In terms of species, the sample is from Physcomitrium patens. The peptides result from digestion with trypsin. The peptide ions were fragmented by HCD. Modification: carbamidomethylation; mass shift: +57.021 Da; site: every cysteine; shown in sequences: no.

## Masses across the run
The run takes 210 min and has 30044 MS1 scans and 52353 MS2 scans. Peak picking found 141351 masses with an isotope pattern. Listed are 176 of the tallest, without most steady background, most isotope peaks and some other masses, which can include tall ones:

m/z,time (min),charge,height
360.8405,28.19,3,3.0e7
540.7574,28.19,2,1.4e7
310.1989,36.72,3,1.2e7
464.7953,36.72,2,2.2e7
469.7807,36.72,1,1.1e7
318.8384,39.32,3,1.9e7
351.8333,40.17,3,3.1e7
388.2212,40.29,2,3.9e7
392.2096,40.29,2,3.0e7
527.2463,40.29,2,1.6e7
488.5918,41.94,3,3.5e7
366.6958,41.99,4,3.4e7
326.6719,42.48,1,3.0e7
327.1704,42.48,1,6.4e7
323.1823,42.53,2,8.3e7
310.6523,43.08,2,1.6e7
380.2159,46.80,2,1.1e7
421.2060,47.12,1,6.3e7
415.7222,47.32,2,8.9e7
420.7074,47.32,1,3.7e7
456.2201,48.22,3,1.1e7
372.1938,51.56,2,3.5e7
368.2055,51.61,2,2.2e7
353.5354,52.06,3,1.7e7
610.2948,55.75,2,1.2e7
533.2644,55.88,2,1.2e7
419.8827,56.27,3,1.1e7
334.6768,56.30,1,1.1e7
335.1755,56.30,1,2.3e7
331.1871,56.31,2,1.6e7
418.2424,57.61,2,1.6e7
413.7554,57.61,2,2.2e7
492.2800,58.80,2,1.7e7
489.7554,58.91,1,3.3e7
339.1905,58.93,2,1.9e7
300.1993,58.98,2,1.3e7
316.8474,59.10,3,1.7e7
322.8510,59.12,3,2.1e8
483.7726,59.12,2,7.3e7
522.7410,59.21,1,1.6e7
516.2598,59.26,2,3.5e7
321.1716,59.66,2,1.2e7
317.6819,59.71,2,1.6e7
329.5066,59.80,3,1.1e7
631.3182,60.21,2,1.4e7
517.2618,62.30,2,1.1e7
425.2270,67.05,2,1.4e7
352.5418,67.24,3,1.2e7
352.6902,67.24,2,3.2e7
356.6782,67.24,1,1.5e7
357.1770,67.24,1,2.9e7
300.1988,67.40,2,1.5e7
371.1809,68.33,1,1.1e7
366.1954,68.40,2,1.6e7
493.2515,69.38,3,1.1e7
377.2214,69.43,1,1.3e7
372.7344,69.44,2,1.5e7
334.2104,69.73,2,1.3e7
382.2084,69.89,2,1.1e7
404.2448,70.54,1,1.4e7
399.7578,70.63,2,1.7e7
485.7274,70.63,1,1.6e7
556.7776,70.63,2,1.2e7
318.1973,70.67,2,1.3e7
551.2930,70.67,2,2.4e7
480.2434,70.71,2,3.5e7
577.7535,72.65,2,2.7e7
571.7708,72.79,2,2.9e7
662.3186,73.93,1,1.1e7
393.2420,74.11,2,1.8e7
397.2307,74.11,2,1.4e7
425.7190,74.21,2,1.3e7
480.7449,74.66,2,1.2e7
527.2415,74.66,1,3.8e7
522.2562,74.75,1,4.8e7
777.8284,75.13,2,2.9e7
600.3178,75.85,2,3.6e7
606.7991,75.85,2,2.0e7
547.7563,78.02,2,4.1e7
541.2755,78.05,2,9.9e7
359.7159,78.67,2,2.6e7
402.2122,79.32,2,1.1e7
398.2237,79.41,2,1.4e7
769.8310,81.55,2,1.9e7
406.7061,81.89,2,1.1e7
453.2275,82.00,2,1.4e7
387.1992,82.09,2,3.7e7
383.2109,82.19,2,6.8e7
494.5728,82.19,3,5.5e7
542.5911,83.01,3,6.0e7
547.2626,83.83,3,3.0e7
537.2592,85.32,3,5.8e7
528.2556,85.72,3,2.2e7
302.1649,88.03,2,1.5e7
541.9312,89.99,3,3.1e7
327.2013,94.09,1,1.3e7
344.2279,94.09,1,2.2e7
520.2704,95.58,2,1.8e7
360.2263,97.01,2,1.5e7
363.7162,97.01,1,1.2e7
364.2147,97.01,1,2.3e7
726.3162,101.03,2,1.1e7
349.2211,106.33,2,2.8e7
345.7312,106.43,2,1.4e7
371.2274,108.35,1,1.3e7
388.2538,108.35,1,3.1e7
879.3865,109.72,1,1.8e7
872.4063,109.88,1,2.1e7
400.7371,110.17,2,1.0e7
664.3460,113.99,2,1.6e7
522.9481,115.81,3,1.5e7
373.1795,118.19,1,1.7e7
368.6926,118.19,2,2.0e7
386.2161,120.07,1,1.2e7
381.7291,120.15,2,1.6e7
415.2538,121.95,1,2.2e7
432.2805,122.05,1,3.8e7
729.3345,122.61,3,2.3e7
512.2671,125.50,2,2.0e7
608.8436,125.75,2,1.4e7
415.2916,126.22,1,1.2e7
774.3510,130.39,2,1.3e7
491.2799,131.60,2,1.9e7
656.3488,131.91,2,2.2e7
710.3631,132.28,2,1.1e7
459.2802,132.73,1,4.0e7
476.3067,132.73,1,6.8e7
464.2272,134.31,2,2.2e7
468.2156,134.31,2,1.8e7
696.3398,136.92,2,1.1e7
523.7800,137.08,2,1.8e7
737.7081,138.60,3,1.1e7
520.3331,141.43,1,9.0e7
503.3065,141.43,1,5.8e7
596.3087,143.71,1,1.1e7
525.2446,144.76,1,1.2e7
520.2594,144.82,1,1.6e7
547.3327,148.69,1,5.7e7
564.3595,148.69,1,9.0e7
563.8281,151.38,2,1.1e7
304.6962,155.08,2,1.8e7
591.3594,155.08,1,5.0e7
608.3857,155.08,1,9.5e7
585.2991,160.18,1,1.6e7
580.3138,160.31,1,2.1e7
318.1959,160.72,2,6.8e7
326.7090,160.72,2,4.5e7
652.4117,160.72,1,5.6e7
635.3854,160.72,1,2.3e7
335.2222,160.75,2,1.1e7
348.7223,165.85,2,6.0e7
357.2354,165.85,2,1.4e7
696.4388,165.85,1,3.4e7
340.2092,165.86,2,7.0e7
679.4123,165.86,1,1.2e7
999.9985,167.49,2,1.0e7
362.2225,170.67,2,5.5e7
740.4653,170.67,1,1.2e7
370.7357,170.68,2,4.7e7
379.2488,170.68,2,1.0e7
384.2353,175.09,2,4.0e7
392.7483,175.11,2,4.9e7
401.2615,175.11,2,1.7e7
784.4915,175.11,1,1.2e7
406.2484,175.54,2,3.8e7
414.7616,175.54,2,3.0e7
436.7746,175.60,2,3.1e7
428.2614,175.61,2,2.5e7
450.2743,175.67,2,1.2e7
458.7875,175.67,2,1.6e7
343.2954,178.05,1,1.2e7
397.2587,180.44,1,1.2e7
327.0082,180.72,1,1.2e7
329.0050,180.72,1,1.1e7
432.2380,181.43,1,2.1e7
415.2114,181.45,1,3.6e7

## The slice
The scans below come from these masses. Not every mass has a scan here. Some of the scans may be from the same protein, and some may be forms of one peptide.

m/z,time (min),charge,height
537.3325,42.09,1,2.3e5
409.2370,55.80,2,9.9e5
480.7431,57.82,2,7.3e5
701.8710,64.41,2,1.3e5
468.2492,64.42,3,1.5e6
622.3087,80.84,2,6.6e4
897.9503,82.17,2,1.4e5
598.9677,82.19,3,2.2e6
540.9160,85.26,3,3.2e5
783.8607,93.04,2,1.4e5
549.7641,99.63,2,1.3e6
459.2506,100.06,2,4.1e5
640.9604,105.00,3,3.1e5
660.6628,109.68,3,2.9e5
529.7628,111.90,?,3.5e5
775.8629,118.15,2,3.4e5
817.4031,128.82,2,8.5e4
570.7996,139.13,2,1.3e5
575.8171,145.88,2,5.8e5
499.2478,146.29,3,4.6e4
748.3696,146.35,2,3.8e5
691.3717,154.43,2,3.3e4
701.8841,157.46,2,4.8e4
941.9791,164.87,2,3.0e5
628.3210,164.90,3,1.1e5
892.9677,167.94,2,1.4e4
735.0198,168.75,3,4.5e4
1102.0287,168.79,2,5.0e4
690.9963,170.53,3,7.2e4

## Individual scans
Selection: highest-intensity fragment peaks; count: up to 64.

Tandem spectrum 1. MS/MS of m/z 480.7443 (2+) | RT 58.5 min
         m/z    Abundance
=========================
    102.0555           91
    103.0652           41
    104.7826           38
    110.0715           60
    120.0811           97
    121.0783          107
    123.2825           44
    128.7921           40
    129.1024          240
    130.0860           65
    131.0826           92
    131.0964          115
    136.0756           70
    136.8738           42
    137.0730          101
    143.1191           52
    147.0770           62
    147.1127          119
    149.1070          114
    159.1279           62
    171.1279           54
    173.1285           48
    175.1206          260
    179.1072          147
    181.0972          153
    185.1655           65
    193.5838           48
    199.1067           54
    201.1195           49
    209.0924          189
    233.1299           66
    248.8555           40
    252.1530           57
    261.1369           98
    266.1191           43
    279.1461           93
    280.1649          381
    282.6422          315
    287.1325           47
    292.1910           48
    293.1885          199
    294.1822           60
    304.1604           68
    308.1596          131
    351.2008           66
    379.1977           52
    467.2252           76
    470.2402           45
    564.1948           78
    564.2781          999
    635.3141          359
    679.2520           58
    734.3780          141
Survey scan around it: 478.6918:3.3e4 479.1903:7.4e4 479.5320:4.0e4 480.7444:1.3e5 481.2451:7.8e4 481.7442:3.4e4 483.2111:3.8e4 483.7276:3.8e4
Best candidate: EPVAPYER (almost certain)
Peak assignments: 102.0555 a1; 136.0756 immonium Y; 175.1206 y1; 199.1067 a2; 209.0924 b2-H2O; 282.6422 y4^2; 287.1325 y2-NH3; 304.1604 y2; 308.1596 b3-H2O; 379.1977 b4-H2O; 467.2252 y3; 564.2781 y4; 635.3141 y5; 734.3780 y6

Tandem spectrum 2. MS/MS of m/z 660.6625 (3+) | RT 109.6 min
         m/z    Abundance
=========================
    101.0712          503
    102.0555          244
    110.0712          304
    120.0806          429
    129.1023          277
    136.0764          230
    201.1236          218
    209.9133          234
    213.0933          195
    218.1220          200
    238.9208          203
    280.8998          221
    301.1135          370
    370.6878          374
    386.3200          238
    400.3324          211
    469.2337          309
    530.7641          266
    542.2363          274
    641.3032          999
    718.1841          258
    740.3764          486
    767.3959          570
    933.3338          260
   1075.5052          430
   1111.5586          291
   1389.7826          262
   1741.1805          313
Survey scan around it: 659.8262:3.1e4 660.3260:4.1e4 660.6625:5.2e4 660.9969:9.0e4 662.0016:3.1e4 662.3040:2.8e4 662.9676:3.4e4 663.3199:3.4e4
Best candidate: HGAEFVVESTGVFTDKEK (highly likely)
Peak assignments: 102.0555 immonium E; 110.0712 immonium H; 120.0806 immonium F; 129.1023 y1-H2O; 370.6878 b7^2; 542.2363 b5; 641.3032 b6; 740.3764 b7; 767.3959 y6; 1111.5586 y10

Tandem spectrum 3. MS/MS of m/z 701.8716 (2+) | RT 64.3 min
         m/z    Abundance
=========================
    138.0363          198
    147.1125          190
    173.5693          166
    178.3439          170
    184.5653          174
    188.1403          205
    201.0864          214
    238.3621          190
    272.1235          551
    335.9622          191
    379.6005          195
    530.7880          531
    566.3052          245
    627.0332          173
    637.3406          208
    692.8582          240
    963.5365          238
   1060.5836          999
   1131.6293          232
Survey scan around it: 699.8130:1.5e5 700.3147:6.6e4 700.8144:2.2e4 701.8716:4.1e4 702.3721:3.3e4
Best candidate: EAAAPYERPALSK (almost certain)
Peak assignments: 147.1125 y1; 201.0864 b2; 272.1235 b3; 530.7880 y9^2; 566.3052 y10^2; 637.3406 y12^2; 692.8582 precursor-H2O^2; 963.5365 y8; 1060.5836 y9; 1131.6293 y10

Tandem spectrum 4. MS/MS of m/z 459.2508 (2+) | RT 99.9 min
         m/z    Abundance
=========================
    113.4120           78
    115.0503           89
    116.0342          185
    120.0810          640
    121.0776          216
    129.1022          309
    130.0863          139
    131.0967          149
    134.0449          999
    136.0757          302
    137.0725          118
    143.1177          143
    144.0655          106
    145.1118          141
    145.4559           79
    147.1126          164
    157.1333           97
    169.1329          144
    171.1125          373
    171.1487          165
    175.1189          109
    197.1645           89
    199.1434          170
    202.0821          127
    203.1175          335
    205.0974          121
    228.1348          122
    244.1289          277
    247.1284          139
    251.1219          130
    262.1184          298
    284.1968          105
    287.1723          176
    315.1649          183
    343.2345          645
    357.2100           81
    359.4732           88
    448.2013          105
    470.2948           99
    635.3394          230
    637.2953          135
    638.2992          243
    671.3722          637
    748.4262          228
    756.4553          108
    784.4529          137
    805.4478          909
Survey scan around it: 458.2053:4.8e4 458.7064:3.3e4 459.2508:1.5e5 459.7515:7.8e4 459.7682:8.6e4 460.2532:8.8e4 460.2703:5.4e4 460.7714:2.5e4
Best candidate: KDLISGGLD (almost certain)
Peak assignments: 116.0342 y1-H2O; 134.0449 y1; 202.0821 internal SGG; 228.1348 internal GGL; 244.1289 b2; 247.1284 y2; 315.1649 internal ISGG; 357.2100 b3; 448.2013 y5; 470.2948 b4; 671.3722 b7; 756.4553 a8; 784.4529 b8

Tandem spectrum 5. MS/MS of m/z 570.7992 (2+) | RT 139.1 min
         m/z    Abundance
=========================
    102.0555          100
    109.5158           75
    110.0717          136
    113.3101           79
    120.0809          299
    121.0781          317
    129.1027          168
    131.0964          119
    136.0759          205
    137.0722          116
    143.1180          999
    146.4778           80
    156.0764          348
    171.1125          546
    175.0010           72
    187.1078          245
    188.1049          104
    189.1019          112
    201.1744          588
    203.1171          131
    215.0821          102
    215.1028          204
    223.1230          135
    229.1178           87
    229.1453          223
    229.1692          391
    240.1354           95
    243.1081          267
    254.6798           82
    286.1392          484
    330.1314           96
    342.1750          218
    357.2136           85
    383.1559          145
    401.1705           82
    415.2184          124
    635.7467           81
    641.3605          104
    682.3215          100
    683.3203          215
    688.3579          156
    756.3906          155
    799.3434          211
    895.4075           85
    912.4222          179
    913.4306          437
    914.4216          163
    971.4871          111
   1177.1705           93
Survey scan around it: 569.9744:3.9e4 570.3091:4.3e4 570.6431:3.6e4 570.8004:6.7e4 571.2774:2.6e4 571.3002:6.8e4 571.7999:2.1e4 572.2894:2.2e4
Best candidate: GLDVDSLVVSH (almost certain)
Peak assignments: 110.0717 immonium H; 143.1180 a2; 156.0764 y1; 171.1125 b2; 243.1081 y2; 286.1392 b3; 330.1314 internal DVD; 342.1750 y3; 415.2184 internal VDSL; 641.3605 y6; 756.3906 y7

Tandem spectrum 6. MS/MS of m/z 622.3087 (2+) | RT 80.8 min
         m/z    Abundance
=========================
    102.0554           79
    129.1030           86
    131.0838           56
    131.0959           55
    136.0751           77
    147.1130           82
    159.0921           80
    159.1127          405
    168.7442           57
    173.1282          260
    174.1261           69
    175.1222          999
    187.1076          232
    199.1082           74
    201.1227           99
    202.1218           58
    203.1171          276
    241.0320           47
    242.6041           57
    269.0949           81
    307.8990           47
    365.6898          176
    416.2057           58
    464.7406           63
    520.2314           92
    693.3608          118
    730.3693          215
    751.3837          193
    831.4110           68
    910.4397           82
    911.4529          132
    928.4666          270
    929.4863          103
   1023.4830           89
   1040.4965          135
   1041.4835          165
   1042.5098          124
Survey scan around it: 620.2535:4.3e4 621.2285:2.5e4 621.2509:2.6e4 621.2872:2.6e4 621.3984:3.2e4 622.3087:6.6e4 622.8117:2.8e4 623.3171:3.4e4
Best candidate: SVEPTPLDTER (highly likely)
Peak assignments: 102.0554 immonium E; 159.1127 a2; 175.1222 y1; 187.1076 b2; 199.1082 internal PT; 365.6898 y6^2; 416.2057 y7^2; 464.7406 y8^2; 520.2314 y4; 730.3693 y6; 831.4110 y7; 911.4529 y8-NH3; 928.4666 y8; 1040.4965 y9-NH3

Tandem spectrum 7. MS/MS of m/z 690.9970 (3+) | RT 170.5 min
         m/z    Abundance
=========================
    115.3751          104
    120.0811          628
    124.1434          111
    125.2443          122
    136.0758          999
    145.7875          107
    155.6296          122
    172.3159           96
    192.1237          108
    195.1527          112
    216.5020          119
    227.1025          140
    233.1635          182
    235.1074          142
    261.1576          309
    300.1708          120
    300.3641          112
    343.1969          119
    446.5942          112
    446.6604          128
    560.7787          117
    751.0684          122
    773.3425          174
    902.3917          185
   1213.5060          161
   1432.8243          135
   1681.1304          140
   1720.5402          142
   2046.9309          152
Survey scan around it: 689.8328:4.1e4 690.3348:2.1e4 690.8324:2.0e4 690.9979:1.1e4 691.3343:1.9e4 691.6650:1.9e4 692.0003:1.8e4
Best candidate: LFTPELASFYEGYYENK (about even)
Peak assignments: 120.0811 immonium F; 136.0758 immonium Y; 227.1025 internal PE; 233.1635 a2; 235.1074 internal SF; 261.1576 b2; 773.3425 y6; 902.3917 y7

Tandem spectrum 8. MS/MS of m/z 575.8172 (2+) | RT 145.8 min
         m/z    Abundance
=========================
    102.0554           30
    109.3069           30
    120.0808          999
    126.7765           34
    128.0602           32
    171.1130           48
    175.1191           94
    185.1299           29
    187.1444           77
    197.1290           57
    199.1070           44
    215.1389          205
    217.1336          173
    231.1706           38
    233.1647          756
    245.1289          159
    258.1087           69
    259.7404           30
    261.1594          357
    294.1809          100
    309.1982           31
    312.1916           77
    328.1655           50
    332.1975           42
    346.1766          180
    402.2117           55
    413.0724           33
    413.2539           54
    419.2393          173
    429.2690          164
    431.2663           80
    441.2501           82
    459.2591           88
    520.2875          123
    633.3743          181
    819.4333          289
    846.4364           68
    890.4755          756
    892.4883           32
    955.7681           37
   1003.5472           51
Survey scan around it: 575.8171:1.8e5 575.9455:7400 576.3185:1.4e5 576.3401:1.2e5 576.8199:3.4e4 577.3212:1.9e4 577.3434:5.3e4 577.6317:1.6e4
Best candidate: FLAGELTPFR (almost certain)
Peak assignments: 102.0554 immonium E; 120.0808 immonium F; 171.1130 internal TP-CO; 175.1191 y1; 185.1299 internal LA; 187.1444 internal LT-CO; 197.1290 internal LT-H2O; 199.1070 internal TP; 215.1389 internal LT; 217.1336 internal PF-CO; 233.1647 a2; 245.1289 internal PF; 258.1087 internal AGE; 261.1594 b2; 294.1809 internal LTP-H2O; 312.1916 internal LTP; 328.1655 internal TPF-H2O; 332.1975 b3; 346.1766 internal TPF; 402.2117 y3-NH3; 419.2393 y3; 459.2591 internal LTPF; 520.2875 y4; 633.3743 y5; 819.4333 y7; 890.4755 y8; 1003.5472 y9

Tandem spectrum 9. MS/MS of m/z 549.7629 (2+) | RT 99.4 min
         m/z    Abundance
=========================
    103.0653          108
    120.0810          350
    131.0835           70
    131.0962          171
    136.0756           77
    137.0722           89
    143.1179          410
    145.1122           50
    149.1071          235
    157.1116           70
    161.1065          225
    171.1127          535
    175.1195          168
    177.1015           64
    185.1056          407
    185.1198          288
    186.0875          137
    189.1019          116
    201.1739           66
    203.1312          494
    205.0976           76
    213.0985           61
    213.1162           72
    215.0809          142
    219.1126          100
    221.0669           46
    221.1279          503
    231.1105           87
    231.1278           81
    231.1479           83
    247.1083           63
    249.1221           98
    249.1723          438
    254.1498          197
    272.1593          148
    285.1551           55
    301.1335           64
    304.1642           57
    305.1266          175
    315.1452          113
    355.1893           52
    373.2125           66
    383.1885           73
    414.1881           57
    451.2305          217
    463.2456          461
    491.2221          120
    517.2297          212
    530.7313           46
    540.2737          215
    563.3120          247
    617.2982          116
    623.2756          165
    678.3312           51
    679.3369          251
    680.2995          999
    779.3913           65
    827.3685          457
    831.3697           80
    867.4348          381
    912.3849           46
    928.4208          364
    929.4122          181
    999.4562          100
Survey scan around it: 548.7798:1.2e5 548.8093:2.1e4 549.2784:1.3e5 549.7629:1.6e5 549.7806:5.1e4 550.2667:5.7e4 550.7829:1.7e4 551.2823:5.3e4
Best candidate: VATFGGDFER (almost certain)
Peak assignments: 120.0810 immonium F; 143.1179 a2; 171.1127 b2; 175.1195 y1; 254.1498 b3-H2O; 272.1593 b3; 304.1642 y2; 414.1881 y7^2; 451.2305 y3; 491.2221 y9-H2O^2; 623.2756 y5; 680.2995 y6; 827.3685 y7; 928.4208 y8; 999.4562 y9

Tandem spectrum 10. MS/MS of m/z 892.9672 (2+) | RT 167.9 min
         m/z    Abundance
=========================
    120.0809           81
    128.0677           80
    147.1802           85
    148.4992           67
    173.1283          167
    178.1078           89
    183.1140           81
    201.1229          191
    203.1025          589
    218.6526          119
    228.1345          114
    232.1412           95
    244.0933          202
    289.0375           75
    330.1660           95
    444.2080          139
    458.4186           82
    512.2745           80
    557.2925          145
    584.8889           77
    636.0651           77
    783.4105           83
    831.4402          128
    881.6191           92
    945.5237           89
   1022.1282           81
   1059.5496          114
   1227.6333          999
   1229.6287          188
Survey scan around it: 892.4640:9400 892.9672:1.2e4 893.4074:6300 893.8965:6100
Best candidate: SLENLPADLASAIQEGR via the M+1 peak (highly likely)
Peak assignments: 173.1283 a2; 183.1140 b2-H2O; 201.1229 b2; 228.1345 internal NL; 232.1412 y2; 244.0933 internal EN; 330.1660 b3; 444.2080 b4; 557.2925 b5; 783.4105 y15-H2O^2; 831.4402 y8; 1059.5496 y10; 1227.6333 y12

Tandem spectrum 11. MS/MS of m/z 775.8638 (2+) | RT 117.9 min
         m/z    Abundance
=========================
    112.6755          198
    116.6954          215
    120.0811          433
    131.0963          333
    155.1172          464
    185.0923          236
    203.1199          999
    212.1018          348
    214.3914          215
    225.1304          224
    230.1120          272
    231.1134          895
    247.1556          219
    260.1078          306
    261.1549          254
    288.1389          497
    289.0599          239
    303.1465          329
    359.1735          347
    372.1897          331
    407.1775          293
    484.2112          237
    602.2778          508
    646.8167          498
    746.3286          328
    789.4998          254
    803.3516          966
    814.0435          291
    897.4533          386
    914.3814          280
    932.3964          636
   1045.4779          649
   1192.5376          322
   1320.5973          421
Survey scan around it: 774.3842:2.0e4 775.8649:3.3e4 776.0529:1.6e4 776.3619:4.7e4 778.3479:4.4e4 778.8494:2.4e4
Best candidate: VMGAFLEGGSPDENK (almost certain)
Peak assignments: 120.0811 immonium F; 185.0923 internal SP; 203.1199 a2; 231.1134 b2; 260.1078 internal MGA; 261.1549 y2; 288.1389 b3; 359.1735 b4; 372.1897 y3-H2O; 602.2778 y5; 746.3286 y7; 803.3516 y8; 914.3814 y9-H2O; 932.3964 y9; 1045.4779 y10; 1192.5376 y11; 1320.5973 y13

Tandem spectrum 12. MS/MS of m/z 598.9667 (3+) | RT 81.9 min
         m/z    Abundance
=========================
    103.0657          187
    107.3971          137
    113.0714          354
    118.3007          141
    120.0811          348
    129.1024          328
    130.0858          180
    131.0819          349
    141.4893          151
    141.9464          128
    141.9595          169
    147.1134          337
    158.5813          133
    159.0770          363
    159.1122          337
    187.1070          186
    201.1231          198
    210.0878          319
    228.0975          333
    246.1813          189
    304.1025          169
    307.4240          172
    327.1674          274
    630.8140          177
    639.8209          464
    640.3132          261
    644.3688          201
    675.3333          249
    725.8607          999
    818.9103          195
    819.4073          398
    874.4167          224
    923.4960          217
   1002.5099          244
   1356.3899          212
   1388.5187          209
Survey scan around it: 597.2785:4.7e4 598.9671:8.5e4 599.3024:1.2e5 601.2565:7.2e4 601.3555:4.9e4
Best candidate: GTSVTAFEKDDQGNVVK (almost certain)
Peak assignments: 120.0811 immonium F; 129.1024 y1-H2O; 130.0858 y1-NH3; 131.0819 a2; 147.1134 y1; 159.0770 b2; 159.1122 internal SV-CO; 187.1070 internal SV; 201.1231 internal VT; 228.0975 b3-H2O; 246.1813 y2; 327.1674 b4-H2O; 630.8140 y11-H2O^2; 639.8209 y11^2; 644.3688 y6; 675.3333 y12^2; 725.8607 y13^2; 818.9103 y15^2; 874.4167 y8; 1002.5099 y9

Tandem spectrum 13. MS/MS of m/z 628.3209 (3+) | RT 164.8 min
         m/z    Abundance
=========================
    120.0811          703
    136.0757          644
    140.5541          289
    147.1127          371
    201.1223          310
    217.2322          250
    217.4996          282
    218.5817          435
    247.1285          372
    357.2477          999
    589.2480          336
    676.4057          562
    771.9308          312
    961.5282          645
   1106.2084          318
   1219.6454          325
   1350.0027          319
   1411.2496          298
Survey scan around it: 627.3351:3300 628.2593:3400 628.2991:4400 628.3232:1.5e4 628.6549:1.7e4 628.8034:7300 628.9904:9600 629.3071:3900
Best candidate: SSAEDVYAVGDIATFPLK (highly likely)
Peak assignments: 120.0811 immonium F; 136.0757 immonium Y; 147.1127 y1; 357.2477 y3; 589.2480 b6; 676.4057 y6; 961.5282 y9

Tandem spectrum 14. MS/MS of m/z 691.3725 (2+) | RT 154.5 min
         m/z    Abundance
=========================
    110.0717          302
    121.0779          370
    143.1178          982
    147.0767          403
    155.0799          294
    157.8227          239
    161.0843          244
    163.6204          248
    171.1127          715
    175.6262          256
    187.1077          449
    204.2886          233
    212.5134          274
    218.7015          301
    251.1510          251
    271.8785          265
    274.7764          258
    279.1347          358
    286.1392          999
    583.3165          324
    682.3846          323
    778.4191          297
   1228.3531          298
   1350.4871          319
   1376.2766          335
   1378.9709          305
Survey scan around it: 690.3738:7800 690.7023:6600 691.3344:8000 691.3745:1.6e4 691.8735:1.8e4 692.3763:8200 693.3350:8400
Against scan 5, this peptide measures about 241.15 Da heavier. Recurring here: scan 5's b2 and b3. Moved by the same mass: scan 5's y3 to 583.3165 (y5 here).
Best candidate: GLDVDSLVVSHIQ (highly likely)
Peak assignments: 110.0717 immonium H; 143.1178 a2; 147.0767 y1; 171.1127 b2; 187.1077 internal VS; 251.1510 internal HI; 286.1392 b3; 583.3165 y5; 682.3846 y6

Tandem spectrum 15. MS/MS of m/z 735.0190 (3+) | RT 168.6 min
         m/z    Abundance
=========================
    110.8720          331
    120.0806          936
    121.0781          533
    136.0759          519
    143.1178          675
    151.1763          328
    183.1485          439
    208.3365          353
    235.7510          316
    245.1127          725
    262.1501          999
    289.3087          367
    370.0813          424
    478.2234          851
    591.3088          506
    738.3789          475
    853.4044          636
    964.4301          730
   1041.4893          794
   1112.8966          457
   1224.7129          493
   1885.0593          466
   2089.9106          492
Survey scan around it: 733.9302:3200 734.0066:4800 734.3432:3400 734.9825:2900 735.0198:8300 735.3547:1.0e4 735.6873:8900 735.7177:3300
Best candidate: GILGYTEDDVVSTDFITDSR (highly likely)
Peak assignments: 120.0806 immonium F; 136.0759 immonium Y; 143.1178 a2; 262.1501 y2; 478.2234 y4; 591.3088 y5; 738.3789 y6; 853.4044 y7; 964.4301 b9; 1041.4893 y9

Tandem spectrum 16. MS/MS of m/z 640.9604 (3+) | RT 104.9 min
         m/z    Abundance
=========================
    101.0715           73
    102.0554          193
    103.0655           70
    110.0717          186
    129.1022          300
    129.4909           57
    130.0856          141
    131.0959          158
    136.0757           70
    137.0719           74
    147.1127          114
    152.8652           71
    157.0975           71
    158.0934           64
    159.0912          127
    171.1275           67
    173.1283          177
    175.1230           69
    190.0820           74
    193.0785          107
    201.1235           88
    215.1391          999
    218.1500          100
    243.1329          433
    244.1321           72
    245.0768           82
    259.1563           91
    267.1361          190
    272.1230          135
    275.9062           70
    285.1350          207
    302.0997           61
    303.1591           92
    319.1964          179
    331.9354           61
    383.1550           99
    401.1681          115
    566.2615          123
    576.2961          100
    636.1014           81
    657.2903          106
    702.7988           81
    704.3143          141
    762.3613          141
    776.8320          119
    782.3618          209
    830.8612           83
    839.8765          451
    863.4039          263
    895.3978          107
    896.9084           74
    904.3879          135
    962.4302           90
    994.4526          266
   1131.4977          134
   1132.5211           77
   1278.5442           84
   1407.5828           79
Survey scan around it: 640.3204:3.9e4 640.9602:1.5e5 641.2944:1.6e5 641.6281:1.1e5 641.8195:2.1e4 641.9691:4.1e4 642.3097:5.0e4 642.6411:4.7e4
Best candidate: LEDGVEFHMTADEQTAK (almost certain)
Peak assignments: 101.0715 immonium Q; 102.0554 immonium E; 110.0717 immonium H; 129.1022 y1-H2O; 130.0856 y1-NH3; 147.1127 y1; 157.0975 internal GV; 201.1235 y2-NH3; 215.1391 a2; 218.1500 y2; 243.1329 b2; 245.0768 internal ED; 272.1230 internal DGV; 285.1350 internal FH; 302.0997 internal EDG; 319.1964 y3; 401.1681 internal EDGV; 566.2615 y10^2; 576.2961 y5; 704.3143 y12^2; 762.3613 y7; 782.3618 y14^2; 830.8612 y15-H2O^2; 839.8765 y15^2; 863.4039 y8; 895.3978 y16-H2O^2; 904.3879 y16^2; 994.4526 y9; 1131.4977 y10

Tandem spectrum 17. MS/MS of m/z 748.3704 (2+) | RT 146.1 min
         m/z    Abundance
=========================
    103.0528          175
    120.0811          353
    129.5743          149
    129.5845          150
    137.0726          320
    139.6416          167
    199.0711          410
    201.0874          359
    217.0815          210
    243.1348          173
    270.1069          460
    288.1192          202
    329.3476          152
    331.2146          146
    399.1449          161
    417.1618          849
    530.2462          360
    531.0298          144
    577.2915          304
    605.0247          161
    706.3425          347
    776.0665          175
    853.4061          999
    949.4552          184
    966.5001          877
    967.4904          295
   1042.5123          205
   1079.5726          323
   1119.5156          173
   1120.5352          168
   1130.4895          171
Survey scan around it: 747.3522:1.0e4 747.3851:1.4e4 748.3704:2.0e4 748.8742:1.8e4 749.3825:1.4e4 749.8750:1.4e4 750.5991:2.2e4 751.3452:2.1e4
Best candidate: DTAEIIFESDVTR (almost certain)
Peak assignments: 120.0811 immonium F; 199.0711 b2-H2O; 201.0874 internal AE; 217.0815 b2; 243.1348 internal EI; 270.1069 b3-H2O; 288.1192 b3; 417.1618 b4; 530.2462 b5; 577.2915 y5; 706.3425 y6; 853.4061 y7; 949.4552 y8-NH3; 1079.5726 y9

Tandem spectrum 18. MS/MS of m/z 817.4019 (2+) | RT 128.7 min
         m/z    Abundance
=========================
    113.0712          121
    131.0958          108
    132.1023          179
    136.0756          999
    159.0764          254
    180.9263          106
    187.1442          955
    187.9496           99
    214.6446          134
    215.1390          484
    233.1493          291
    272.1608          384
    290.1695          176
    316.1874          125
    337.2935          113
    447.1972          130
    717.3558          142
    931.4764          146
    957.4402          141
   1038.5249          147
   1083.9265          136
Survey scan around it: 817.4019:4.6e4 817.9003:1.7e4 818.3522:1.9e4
Best candidate: TLTTDKGDVYSYGTL (highly likely)
Peak assignments: 132.1023 y1; 136.0756 immonium Y; 159.0764 internal GT; 187.1442 a2; 215.1390 b2; 233.1493 y2; 272.1608 y3-H2O; 290.1695 y3; 316.1874 b3; 931.4764 b9

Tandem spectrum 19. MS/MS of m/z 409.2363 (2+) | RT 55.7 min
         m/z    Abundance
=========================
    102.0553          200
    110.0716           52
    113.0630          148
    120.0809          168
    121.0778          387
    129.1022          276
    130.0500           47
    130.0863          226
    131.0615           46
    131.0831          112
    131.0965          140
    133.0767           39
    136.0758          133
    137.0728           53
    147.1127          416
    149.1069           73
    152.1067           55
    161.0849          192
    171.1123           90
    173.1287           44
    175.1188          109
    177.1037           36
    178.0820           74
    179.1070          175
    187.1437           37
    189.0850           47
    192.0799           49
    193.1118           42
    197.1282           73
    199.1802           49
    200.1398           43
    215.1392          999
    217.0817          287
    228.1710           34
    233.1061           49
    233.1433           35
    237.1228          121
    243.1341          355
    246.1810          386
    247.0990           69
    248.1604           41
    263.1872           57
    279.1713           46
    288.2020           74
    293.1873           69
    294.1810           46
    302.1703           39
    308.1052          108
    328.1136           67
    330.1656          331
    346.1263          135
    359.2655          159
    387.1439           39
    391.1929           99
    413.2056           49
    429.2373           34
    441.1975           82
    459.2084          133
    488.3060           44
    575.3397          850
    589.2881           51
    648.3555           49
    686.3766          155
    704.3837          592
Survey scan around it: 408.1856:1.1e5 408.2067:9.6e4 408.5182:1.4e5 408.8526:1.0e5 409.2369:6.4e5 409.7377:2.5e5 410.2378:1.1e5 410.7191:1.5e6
Best candidate: LESEIVK (almost certain)
Peak assignments: 102.0553 immonium E; 129.1022 y1-H2O; 130.0863 y1-NH3; 147.1127 y1; 189.0850 internal ES-CO; 215.1392 a2; 217.0817 internal ES; 228.1710 y2-H2O; 243.1341 b2; 246.1810 y2; 279.1713 y5-H2O^2; 302.1703 a3; 328.1136 internal ESE-H2O; 330.1656 b3; 346.1263 internal ESE; 359.2655 y3; 429.2373 internal SEIV; 441.1975 b4-H2O; 459.2084 b4; 488.3060 y4; 575.3397 y5; 686.3766 y6-H2O; 704.3837 y6

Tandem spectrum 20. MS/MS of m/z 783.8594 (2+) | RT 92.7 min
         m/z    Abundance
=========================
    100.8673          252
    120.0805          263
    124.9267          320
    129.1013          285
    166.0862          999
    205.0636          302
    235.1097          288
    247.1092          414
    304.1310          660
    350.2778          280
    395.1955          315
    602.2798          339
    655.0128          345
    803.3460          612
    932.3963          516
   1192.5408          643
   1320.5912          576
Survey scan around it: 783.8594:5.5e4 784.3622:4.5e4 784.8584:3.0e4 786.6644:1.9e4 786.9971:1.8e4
Compared with scan 11, the neutral mass is about 15.99 Da heavier. The peaks in common include scan 11's y5, y8, y9, y11 and y13. Shifted by that mass: that scan's b2 to 247.1092, b3 to 304.1310.
Best candidate: VM(+15.99)GAFLEGGSPDENK (highly likely)
Peak assignments: 120.0805 immonium F; 129.1013 y1-H2O; 205.0636 internal M(+15.99)G; 247.1092 b2; 304.1310 b3; 602.2798 y5; 803.3460 y8; 932.3963 y9; 1192.5408 y11; 1320.5912 y13

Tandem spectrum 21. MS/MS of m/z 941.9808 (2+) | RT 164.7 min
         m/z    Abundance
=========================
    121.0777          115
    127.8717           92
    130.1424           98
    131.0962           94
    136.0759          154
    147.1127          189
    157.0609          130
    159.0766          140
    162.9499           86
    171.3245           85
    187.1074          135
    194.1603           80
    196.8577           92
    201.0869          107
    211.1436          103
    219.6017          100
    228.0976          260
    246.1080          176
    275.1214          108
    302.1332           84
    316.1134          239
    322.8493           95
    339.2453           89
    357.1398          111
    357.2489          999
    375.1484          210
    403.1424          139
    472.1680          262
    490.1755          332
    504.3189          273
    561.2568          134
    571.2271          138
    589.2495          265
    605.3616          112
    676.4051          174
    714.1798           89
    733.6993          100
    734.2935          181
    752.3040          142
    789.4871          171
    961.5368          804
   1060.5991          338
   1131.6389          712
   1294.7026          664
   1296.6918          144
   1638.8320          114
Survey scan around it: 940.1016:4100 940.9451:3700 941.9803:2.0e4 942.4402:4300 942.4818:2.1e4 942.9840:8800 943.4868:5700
Same neutral mass as scan 13, at another charge and at about the same time. Shared peaks include that scan's b6, y1, y3, y6 and y9.
Best candidate: SSAEDVYAVGDIATFPLK (almost certain)
Peak assignments: 136.0759 immonium Y; 147.1127 y1; 157.0609 b2-H2O; 159.0766 internal SA; 201.0869 internal AE; 211.1436 internal PL; 228.0976 b3-H2O; 246.1080 b3; 316.1134 internal AED; 357.1398 b4-H2O; 357.2489 y3; 375.1484 b4; 403.1424 internal SAED; 472.1680 b5-H2O; 490.1755 b5; 504.3189 y4; 571.2271 b6-H2O; 589.2495 b6; 605.3616 y5; 676.4051 y6; 734.2935 b7-H2O; 752.3040 b7; 789.4871 y7; 961.5368 y9; 1060.5991 y10; 1131.6389 y11; 1294.7026 y12

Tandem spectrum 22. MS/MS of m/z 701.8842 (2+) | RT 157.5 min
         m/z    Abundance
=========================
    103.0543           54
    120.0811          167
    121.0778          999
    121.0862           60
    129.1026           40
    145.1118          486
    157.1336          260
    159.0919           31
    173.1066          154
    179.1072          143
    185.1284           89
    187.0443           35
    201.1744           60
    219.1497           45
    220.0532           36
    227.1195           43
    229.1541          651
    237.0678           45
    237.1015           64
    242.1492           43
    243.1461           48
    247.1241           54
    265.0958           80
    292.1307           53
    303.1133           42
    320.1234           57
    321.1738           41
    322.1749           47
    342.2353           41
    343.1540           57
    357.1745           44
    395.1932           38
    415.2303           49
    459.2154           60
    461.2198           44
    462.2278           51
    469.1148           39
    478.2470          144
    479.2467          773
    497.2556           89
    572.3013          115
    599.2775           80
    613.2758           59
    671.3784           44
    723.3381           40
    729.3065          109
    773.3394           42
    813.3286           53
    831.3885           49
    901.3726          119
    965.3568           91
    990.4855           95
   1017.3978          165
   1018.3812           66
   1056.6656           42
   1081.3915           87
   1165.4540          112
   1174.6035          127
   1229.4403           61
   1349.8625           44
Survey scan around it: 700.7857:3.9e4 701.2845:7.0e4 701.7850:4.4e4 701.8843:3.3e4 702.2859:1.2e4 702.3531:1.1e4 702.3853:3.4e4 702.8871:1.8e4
Best candidate: AIGDFVSENKLPL (about even)
Peak assignments: 120.0811 immonium F; 157.1336 a2; 185.1284 b2; 229.1541 y2; 242.1492 b3; 320.1234 internal GDF; 342.2353 y3; 357.1745 b4; 459.2154 internal SENK; 572.3013 y10-H2O^2; 1174.6035 b11

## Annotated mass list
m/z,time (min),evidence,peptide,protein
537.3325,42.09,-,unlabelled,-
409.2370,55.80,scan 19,LESEIVK,Mdhar2
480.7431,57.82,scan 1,EPVAPYER,Mdhar3
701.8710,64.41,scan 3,EAAAPYERPALSK,Mdhar2
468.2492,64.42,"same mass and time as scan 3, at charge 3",EAAAPYERPALSK,Mdhar2
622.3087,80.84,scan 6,SVEPTPLDTER,Protein disulfide-isomerase (A0A2K1IN50)
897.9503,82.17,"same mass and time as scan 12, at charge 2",GTSVTAFEKDDQGNVVK,Mdhar3
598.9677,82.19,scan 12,GTSVTAFEKDDQGNVVK,Mdhar3
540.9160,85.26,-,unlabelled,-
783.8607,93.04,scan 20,VM(+15.99)GAFLEGGSPDENK,Mdhar2
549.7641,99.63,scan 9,VATFGGDFER,Protein disulfide-isomerase (A0A2K1IN50)
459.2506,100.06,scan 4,KDLISGGLD,Mdhar3
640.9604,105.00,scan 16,LEDGVEFHMTADEQTAK,Protein disulfide-isomerase (A0A2K1IN50)
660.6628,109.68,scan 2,HGAEFVVESTGVFTDKEK,Glyceraldehyde-3-phosphate dehydrogenase (A9RDK9)
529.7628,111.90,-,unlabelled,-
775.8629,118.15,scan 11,VMGAFLEGGSPDENK,Mdhar2
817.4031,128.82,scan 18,TLTTDKGDVYSYGTL,Mdhar2
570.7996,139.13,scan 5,GLDVDSLVVSH,Uncharacterized protein (A9RQX8)
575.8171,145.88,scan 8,FLAGELTPFR,Protein disulfide-isomerase (A0A2K1IN50)
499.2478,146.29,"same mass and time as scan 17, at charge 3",DTAEIIFESDVTR,Protein disulfide-isomerase (A0A2K1IN50)
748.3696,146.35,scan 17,DTAEIIFESDVTR,Protein disulfide-isomerase (A0A2K1IN50)
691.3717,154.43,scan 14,GLDVDSLVVSHIQ,Uncharacterized protein (A9RQX8)
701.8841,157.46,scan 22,AIGDFVSENKLPL (uncertain),"Protein disulfide-isomerase (A0A2K1IN50), if the peptide is right"
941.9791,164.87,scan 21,SSAEDVYAVGDIATFPLK,Mdhar3
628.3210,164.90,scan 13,SSAEDVYAVGDIATFPLK,Mdhar3
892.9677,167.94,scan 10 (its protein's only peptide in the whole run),SLENLPADLASAIQEGR via the M+1 peak,Uncharacterized protein (A0A2K1L326) (rests on one peptide)
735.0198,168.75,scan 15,GILGYTEDDVVSTDFITDSR,Glyceraldehyde-3-phosphate dehydrogenase (A9RDK9)
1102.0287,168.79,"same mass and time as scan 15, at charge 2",GILGYTEDDVVSTDFITDSR,Glyceraldehyde-3-phosphate dehydrogenase (A9RDK9)
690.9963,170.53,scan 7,LFTPELASFYEGYYENK (uncertain),"Mdhar2, if the peptide is right"

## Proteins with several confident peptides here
- Scans 1, 4, 12, 13 and 21: 4 peptides of monodehydroascorbate reductase (NADH) (Mdhar3, Q2I826). These scans cover residues 40-47, 225-241, 287-304 and 421-429 of its 434 residues.
- Scans 2 and 15: 2 peptides of Glyceraldehyde-3-phosphate dehydrogenase (LOC112295454, A9RDK9). These scans cover residues 95-112 and 276-295 of its 342 residues.
- Scans 3, 11, 18, 19 and 20: 4 peptides of monodehydroascorbate reductase (NADH) (Mdhar2, Q2I827). These scans cover residues 40-52, 91-97, 104-118 and 390-404 of its 433 residues. Scan 7 may belong here too.
- Scans 5 and 14: 2 peptides of Uncharacterized protein (LOC112293708, A9RQX8). These scans cover residues 107-119 of its 187 residues.
- Scans 6, 8, 9, 16 and 17: 5 peptides of Protein disulfide-isomerase (LOC112275022, A0A2K1IN50). These scans cover residues 216-232, 253-262, 283-295, 383-392 and 488-498 of its 572 residues. Scan 22 may belong here too.